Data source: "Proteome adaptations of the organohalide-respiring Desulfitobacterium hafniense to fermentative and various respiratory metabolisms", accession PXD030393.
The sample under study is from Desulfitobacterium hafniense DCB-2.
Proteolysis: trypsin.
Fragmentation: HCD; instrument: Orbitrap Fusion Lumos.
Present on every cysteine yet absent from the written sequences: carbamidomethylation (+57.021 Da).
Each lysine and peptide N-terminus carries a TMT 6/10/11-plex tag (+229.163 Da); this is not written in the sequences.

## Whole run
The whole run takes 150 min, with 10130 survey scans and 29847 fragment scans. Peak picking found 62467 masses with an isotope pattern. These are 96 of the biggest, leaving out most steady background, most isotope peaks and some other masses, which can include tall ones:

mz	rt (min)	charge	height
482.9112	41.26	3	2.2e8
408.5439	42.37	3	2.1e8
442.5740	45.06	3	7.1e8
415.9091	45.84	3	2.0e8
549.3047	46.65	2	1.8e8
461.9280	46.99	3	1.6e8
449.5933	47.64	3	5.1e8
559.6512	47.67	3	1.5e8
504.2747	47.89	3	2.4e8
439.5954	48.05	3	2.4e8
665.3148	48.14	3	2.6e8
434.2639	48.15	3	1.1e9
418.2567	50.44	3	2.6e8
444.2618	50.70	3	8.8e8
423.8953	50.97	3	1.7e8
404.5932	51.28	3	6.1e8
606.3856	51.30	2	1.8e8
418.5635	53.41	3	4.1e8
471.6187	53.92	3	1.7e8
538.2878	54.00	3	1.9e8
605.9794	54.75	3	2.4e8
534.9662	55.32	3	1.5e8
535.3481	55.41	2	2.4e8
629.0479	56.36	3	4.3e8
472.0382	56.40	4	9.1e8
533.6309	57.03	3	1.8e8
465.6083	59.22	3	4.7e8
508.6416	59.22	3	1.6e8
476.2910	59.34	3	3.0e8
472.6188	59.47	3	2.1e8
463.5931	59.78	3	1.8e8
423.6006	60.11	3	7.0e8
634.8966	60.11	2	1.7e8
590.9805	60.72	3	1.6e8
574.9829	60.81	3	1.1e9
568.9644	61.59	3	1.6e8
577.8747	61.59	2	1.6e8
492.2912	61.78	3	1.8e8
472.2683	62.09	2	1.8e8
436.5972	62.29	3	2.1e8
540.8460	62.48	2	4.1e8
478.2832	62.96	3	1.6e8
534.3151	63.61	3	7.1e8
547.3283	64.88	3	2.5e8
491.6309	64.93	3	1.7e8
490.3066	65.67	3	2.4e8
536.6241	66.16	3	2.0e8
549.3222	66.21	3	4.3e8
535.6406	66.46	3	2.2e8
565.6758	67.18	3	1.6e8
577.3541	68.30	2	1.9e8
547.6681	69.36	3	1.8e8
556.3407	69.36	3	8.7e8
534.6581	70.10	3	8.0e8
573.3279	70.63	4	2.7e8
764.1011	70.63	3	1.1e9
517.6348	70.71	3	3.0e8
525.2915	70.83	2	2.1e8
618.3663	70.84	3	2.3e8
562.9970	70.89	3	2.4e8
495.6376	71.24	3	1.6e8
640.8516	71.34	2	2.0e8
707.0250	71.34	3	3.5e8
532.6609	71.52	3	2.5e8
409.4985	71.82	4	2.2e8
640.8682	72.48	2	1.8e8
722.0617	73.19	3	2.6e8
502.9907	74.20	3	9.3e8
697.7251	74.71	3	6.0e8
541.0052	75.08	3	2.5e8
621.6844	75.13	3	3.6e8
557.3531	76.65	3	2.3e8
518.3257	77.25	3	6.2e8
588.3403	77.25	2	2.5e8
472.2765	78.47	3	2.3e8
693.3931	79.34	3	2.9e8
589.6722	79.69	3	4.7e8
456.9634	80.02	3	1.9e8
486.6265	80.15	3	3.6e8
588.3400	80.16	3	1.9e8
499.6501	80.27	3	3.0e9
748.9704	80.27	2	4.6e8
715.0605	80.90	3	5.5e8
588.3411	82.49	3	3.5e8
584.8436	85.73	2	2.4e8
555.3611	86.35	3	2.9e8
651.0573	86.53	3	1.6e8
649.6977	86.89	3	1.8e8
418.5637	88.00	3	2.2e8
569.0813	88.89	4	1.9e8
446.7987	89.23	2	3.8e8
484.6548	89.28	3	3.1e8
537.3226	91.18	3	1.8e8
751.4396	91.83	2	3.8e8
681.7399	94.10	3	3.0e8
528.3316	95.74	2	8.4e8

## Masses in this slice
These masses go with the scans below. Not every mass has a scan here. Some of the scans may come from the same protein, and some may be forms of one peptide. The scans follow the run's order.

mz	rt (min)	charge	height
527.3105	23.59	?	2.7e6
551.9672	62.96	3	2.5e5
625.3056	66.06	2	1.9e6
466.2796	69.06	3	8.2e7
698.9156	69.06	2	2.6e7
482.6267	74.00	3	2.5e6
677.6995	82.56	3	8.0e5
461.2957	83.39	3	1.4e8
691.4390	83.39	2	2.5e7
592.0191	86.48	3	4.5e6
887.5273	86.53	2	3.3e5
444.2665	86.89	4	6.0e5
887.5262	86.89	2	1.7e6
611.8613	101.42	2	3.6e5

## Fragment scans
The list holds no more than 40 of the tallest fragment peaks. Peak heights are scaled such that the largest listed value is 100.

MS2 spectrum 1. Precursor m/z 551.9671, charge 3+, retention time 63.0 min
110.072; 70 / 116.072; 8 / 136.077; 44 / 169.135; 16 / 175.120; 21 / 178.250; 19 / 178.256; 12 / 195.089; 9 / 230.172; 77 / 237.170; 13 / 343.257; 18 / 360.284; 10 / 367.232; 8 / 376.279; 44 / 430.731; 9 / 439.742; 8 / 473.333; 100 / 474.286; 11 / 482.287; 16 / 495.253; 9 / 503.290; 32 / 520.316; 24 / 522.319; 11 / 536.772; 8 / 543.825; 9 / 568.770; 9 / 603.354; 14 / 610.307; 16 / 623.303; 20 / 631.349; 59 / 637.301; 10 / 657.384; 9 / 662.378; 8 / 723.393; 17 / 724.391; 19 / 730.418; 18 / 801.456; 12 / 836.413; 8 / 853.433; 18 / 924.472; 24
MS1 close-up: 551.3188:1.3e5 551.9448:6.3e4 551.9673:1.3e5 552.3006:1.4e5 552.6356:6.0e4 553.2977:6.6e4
Peak assignments: 110.07 imm(H), 175.12 y1, 230.17 tag ion, 343.26 b1, 482.29 y4, 503.29 b2, 603.35 a3, 631.35 b3, 724.39 y6, 730.42 b4, 801.46 b5, 836.41 y7-NH3, 853.43 y7, 924.47 y8
Candidate: LCQVAENQGHLR
Conf.: 99%

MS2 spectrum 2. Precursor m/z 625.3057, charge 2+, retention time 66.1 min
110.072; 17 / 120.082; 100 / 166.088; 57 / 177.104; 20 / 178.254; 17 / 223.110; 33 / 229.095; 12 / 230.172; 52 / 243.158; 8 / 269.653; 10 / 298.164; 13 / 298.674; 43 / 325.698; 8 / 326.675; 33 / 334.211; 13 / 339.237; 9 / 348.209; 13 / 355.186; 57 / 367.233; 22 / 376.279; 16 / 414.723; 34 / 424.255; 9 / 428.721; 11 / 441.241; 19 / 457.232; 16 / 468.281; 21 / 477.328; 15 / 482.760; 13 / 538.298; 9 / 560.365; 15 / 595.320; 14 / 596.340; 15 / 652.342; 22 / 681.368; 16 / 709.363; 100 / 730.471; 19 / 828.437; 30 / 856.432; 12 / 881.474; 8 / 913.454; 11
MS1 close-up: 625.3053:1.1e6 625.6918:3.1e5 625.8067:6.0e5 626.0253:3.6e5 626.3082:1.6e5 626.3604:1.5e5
Peak assignments: nothing assigned
Candidate: none found

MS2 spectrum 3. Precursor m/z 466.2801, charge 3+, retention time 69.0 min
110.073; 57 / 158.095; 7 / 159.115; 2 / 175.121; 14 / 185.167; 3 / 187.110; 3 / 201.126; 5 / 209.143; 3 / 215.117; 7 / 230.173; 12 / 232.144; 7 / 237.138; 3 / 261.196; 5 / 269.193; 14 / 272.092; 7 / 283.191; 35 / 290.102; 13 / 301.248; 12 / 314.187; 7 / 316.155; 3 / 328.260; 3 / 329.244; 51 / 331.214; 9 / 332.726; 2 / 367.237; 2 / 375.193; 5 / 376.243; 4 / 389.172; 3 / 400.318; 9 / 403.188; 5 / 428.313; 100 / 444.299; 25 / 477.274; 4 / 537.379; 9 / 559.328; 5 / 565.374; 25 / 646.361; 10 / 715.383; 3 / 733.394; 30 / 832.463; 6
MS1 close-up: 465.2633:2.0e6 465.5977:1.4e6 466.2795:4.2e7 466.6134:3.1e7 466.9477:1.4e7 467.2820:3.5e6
Peak assignments: 110.07 imm(H), 158.10 y1-NH3, 159.12 VS-CO internal, 175.12 y1, 187.11 VS internal, 209.14 VH-CO internal, 215.12 y2-NH3, 230.17 tag ion, 232.14 y2, 237.14 VH internal, 272.09 SSD-H2O internal, 283.19 b3++, 290.10 SSD internal, 301.25 a1, 314.19 y3-NH3, 316.16 SDI internal, 329.24 b1, 331.21 y3, 332.73 b4++, 367.24 b5-H2O++, 376.24 b5++, 389.17 VSSD internal, 400.32 a2, 403.19 SSDI internal, 428.31 b2, 444.30 y4, 477.27 b7++, 537.38 a3, 559.33 y5, 565.37 b3, 646.36 y6, 715.38 y7-H2O, 733.39 y7, 832.46 y8
Candidate: VVHVSSDIVGR
Conf.: 99%

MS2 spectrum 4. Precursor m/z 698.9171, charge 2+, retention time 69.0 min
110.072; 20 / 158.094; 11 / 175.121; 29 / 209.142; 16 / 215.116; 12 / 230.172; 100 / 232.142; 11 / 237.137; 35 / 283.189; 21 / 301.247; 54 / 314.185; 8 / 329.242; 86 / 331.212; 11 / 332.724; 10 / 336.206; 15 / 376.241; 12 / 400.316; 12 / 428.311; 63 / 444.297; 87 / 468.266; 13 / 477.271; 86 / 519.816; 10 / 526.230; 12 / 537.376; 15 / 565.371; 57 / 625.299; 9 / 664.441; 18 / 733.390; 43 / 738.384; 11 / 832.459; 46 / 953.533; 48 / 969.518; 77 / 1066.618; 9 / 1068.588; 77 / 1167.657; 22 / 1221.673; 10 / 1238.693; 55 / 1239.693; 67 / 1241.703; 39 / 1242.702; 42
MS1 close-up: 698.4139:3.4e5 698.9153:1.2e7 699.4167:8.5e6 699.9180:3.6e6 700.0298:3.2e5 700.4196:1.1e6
Same neutral mass as scan 3, in a different charge state and at about the same time. Shared peaks include scan 3's b5++, b7++, y1, y2, y3, y4, y7 and y8.
Peak assignments: 110.07 imm(H), 158.09 y1-NH3, 175.12 y1, 209.14 VH-CO internal, 215.12 y2-NH3, 230.17 tag ion, 232.14 y2, 237.14 VH internal, 301.25 a1, 314.19 y3-NH3, 329.24 b1, 331.21 y3, 336.21 VHV internal, 376.24 b5++, 400.32 a2, 428.31 b2, 444.30 y4, 468.27 b7-H2O++, 477.27 b7++, 537.38 a3, 565.37 b3, 664.44 b4, 733.39 y7, 832.46 y8, 953.53 b7, 969.52 y9, 1066.62 b8, 1068.59 y10
Candidate: VVHVSSDIVGR
Conf.: 99%

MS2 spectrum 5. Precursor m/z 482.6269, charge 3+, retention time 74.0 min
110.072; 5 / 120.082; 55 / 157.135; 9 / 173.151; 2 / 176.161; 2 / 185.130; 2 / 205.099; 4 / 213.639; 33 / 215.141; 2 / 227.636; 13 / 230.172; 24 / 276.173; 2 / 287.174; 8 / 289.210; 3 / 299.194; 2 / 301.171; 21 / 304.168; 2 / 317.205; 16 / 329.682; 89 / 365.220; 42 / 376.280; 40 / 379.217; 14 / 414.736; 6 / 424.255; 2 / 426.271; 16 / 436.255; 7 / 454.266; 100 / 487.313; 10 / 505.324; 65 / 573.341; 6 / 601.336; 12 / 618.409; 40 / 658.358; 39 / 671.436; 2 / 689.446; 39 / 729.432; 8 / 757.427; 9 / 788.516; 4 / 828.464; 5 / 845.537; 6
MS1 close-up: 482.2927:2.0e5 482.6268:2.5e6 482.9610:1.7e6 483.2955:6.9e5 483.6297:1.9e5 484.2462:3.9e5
Peak assignments: 110.07 imm(H), 120.08 imm(F), 157.14 AL-CO internal, 185.13 AL internal, 205.10 FG internal, 227.64 b2++, 230.17 tag ion, 289.21 a1, 301.17 b3++, 304.17 FGV internal, 317.21 b1, 329.68 b4++, 376.28 y1, 379.22 b5++, 414.74 b6++, 426.27 a2, 436.26 b2-H2O, 454.27 b2, 487.31 y2-H2O, 505.32 y2, 573.34 a3, 601.34 b3, 618.41 y3, 658.36 b4, 671.44 y4-H2O, 689.45 y4, 729.43 a5, 757.43 b5, 788.52 y5, 828.46 b6, 845.54 y6
Candidate: SHFGVALEK
Conf.: 99%

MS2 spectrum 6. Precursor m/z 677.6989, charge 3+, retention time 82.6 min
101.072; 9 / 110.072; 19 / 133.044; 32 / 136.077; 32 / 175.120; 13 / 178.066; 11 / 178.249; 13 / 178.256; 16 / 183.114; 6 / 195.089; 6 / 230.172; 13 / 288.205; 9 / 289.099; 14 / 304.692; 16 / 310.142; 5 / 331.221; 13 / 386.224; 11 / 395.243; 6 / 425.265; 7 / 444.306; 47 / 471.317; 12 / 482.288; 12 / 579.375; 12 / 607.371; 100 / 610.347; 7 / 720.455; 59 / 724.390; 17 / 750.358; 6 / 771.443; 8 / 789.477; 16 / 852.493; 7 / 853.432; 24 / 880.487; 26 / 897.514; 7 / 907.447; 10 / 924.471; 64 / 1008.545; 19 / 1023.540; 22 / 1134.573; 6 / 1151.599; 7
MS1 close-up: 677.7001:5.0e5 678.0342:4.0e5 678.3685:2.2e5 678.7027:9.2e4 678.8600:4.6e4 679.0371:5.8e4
Against scan 1, the neutral mass is about 377.20 Da heavier. Recurring here: that scan's y1, y4, y6, y7 and y8. Shifted by that mass: that scan's b1 to 720.46 (b4 here), b2 to 880.49 (b5 here), b3 to 1008.55 (b6 here).
Peak assignments: 101.07 imm(Q), 110.07 imm(H), 133.04 imm(C(cam)), 136.08 imm(Y), 175.12 y1, 195.09 GH internal, 230.17 tag ion, 288.21 y2, 289.10 CQ internal, 331.22 b1, 425.27 y3, 444.31 b2, 482.29 y4, 579.38 a3, 607.37 b3, 610.35 y5, 720.46 b4, 724.39 y6, 852.49 a5, 853.43 y7, 880.49 b5, 907.45 y8-NH3, 924.47 y8, 1008.55 b6, 1023.54 y9, 1134.57 y10-NH3, 1151.60 y10
Candidate: TLYLCQVAENQGHLR
Conf.: 99%

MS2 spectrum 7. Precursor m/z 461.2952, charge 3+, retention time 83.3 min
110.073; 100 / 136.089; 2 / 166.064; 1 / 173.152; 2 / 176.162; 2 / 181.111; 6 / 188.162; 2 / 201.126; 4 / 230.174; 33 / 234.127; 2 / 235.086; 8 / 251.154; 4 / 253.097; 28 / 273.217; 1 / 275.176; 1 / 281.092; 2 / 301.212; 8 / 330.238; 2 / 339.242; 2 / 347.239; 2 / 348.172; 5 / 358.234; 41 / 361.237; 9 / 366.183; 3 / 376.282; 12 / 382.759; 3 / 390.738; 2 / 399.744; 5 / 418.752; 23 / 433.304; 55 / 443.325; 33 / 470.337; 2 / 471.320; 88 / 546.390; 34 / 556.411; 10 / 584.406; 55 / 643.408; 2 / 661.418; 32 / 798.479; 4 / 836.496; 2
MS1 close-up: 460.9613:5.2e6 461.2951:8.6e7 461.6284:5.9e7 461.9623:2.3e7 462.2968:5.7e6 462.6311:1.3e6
Peak assignments: 110.07 imm(H), 230.17 tag ion, 251.15 LH internal, 253.10 HD internal, 273.22 a1, 301.21 b1, 330.24 a2, 358.23 b2, 361.24 b5++, 366.18 LHD internal, 376.28 y1, 390.74 y5-H2O++, 399.74 y5++, 418.75 b6++, 433.30 y2, 443.33 a3, 471.32 b3, 546.39 y3, 556.41 a4, 584.41 b4, 643.41 y4-H2O, 661.42 y4, 798.48 y5, 836.50 b6
Candidate: AGLLHDLGK
Conf.: 80%
Competing matches: AGLLHDIGK (15%)
The sequence fits with Ile and with Leu.

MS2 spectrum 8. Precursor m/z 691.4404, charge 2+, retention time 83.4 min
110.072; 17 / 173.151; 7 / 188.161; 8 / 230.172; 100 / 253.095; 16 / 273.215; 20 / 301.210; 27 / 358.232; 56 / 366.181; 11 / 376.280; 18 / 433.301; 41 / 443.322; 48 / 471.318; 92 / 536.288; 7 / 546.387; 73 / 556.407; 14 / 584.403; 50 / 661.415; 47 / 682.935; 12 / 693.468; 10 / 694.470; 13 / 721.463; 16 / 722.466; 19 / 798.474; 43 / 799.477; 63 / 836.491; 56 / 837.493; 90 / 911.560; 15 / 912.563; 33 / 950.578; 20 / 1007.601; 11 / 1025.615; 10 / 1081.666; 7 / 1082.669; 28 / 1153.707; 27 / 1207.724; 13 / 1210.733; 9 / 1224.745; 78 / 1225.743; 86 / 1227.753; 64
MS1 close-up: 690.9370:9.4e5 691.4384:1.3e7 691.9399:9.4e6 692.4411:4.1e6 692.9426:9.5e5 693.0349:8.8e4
Peak assignments: 110.07 imm(H), 230.17 tag ion, 253.10 HD internal, 273.22 a1, 301.21 b1, 358.23 b2, 366.18 LHD internal, 376.28 y1, 433.30 y2, 443.32 a3, 471.32 b3, 546.39 y3, 556.41 a4, 584.40 b4, 661.42 y4, 693.47 a5, 721.46 b5, 798.47 y5, 836.49 b6, 911.56 y6, 1081.67 y8
Candidate: AGLLHDLGK
Conf.: 80%
Competing matches: AGLLHDIGK (15%)
The sequence fits with Ile and with Leu.

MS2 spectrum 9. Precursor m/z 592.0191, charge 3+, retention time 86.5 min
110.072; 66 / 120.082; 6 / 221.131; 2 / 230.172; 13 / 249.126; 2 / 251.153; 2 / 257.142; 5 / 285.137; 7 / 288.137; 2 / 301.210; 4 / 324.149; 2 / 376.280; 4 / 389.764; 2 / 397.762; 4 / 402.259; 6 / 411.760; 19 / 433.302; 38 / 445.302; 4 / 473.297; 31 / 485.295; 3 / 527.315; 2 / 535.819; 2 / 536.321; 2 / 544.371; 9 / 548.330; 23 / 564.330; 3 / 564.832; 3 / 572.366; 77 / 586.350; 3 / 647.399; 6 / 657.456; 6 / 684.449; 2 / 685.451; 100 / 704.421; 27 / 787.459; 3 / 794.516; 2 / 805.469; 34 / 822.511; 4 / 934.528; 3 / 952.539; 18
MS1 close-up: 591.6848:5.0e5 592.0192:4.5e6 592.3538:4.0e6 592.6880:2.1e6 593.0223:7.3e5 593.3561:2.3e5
Peak assignments: 110.07 imm(H), 120.08 imm(F), 221.13 FT-CO internal, 230.17 tag ion, 249.13 FT internal, 251.15 LH internal, 257.14 HF-CO internal, 285.14 HF internal, 301.21 b1, 376.28 y1, 402.26 b2, 411.76 b6++, 433.30 y2, 445.30 a3, 473.30 b3, 485.30 b7++, 535.82 b8++, 536.32 b8++ isotope, 544.37 a4, 548.33 y3, 564.33 b9++, 564.83 b9++ isotope, 572.37 b4, 647.40 y4, 657.46 a5, 685.45 b5, 704.42 y5, 787.46 y6-H2O, 794.52 a6, 805.47 y6, 822.51 b6, 934.53 y7-H2O, 952.54 y7
Candidate: ATAVLHFTGVDGK
Conf.: 99%

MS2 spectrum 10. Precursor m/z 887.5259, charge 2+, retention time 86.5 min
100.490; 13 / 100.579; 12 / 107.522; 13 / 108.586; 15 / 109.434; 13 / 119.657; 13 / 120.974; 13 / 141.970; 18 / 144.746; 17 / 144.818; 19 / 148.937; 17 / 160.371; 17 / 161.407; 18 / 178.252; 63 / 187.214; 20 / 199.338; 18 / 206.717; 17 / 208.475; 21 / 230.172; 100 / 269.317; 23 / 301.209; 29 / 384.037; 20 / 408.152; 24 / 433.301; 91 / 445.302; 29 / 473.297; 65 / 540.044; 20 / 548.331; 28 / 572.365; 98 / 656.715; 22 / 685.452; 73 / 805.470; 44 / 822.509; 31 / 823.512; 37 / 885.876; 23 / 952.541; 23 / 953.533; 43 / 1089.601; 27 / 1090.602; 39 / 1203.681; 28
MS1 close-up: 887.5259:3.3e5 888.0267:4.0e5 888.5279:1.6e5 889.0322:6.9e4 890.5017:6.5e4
The same neutral mass as scan 9, in a different charge state and at about the same time. Shared peaks include scan 9's b3, b4, b5, b6, y2, y3, y6 and y7.
Peak assignments: 230.17 tag ion, 301.21 b1, 433.30 y2, 445.30 a3, 473.30 b3, 548.33 y3, 572.37 b4, 685.45 b5, 805.47 y6, 822.51 b6, 952.54 y7, 1089.60 y8
Candidate: ATAVLHFTGVDGK
Conf.: 99%

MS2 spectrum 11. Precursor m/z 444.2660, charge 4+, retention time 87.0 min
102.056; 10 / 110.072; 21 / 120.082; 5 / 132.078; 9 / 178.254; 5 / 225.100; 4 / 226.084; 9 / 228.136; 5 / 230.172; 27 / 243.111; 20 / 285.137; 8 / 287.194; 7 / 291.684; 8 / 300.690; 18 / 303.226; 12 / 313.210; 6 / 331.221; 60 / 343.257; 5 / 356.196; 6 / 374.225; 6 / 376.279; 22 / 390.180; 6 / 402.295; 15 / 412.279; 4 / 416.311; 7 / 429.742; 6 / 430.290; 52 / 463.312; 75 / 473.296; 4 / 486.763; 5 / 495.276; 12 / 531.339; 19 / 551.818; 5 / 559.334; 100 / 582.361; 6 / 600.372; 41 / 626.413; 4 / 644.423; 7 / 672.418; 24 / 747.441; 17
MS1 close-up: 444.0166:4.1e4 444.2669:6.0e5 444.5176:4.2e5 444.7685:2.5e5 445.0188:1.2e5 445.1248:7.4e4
Peak assignments: 102.06 imm(E), 110.07 imm(H), 120.08 imm(F), 225.10 HS internal, 228.14 LN internal, 230.17 tag ion, 243.11 NQ internal, 285.14 FH internal, 291.68 y3-H2O++, 300.69 y3++, 303.23 a1, 331.22 b1, 356.20 LNQ internal, 374.23 y4++, 376.28 y1, 390.18 NQF internal, 402.30 a2, 412.28 b2-H2O, 429.74 y5-NH3++, 430.29 b2, 463.31 y2, 486.76 y6-NH3++, 495.28 y6++, 531.34 a3, 551.82 y7++, 559.33 b3, 582.36 y3-H2O, 600.37 y3, 644.42 a4, 672.42 b4, 747.44 y4
Candidate: TVELLNQFHSK
Conf.: 99%

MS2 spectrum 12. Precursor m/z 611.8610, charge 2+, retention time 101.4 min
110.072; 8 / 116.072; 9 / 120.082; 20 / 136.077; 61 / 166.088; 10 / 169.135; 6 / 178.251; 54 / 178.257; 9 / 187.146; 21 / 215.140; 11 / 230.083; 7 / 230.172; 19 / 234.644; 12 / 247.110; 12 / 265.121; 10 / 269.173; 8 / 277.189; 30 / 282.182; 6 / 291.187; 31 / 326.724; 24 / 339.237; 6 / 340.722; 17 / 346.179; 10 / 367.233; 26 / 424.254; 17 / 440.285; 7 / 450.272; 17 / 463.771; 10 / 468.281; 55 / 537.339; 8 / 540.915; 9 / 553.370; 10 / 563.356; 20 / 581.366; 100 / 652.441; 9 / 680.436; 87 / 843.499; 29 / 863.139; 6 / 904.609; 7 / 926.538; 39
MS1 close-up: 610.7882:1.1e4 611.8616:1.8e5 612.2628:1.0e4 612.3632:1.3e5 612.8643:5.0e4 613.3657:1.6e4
Peak assignments: 110.07 imm(H), 120.08 imm(F), 136.08 imm(Y), 166.09 y1, 187.15 TL-CO internal, 215.14 TL internal, 230.17 tag ion, 247.11 YT-H2O internal, 265.12 YT internal, 339.24 a1, 340.72 b4++, 367.23 b1, 440.29 a2, 450.27 b2-H2O, 463.77 b6-H2O++, 468.28 b2, 553.37 a3, 563.36 b3-H2O, 581.37 b3, 652.44 a4, 680.44 b4, 843.50 b5, 926.54 b6-H2O
Candidate: HTLVYTIF
Conf.: 99%

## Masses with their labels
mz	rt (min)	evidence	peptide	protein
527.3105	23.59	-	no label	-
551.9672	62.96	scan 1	LCQVAENQGHLR	truA
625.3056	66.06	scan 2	no label	-
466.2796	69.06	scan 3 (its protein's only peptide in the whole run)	VVHVSSDIVGR	Acriflavin resistance protein (B8FWM3) (rests on one peptide)
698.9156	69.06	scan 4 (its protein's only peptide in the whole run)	VVHVSSDIVGR	Acriflavin resistance protein (B8FWM3) (rests on one peptide)
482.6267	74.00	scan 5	SHFGVALEK	histidine kinase (B8FYN9)
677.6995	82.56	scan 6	TLYLCQVAENQGHLR	truA
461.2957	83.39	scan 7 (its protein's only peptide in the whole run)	AGLLHDLGK (I or L uncertain)	rny (rests on one peptide)
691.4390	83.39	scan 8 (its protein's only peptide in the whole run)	AGLLHDLGK (I or L uncertain)	rny (rests on one peptide)
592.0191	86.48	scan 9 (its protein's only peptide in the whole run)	ATAVLHFTGVDGK	Baseplate J family protein (B8FZ55) (rests on one peptide)
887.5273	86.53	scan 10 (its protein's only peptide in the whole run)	ATAVLHFTGVDGK	Baseplate J family protein (B8FZ55) (rests on one peptide)
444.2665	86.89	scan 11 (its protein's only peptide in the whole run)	TVELLNQFHSK	Chain A, iron Centre cytochrome c protein (B8G2D7) (rests on one peptide)
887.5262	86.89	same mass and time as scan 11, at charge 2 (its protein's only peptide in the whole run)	TVELLNQFHSK	Chain A, iron Centre cytochrome c protein (B8G2D7) (rests on one peptide)
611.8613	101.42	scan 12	HTLVYTIF	histidine kinase (B8FYN9)

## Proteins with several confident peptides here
- Scans 1 and 6: 2 peptides of tRNA pseudouridine synthase A (truA, B8FTY6). These scans cover residues 174-188 of its 271 residues.
- Scans 5 and 12: 2 peptides of histidine kinase (Dhaf_2939, B8FYN9). These scans cover residues 40-48 and 393-400 of its 739 residues.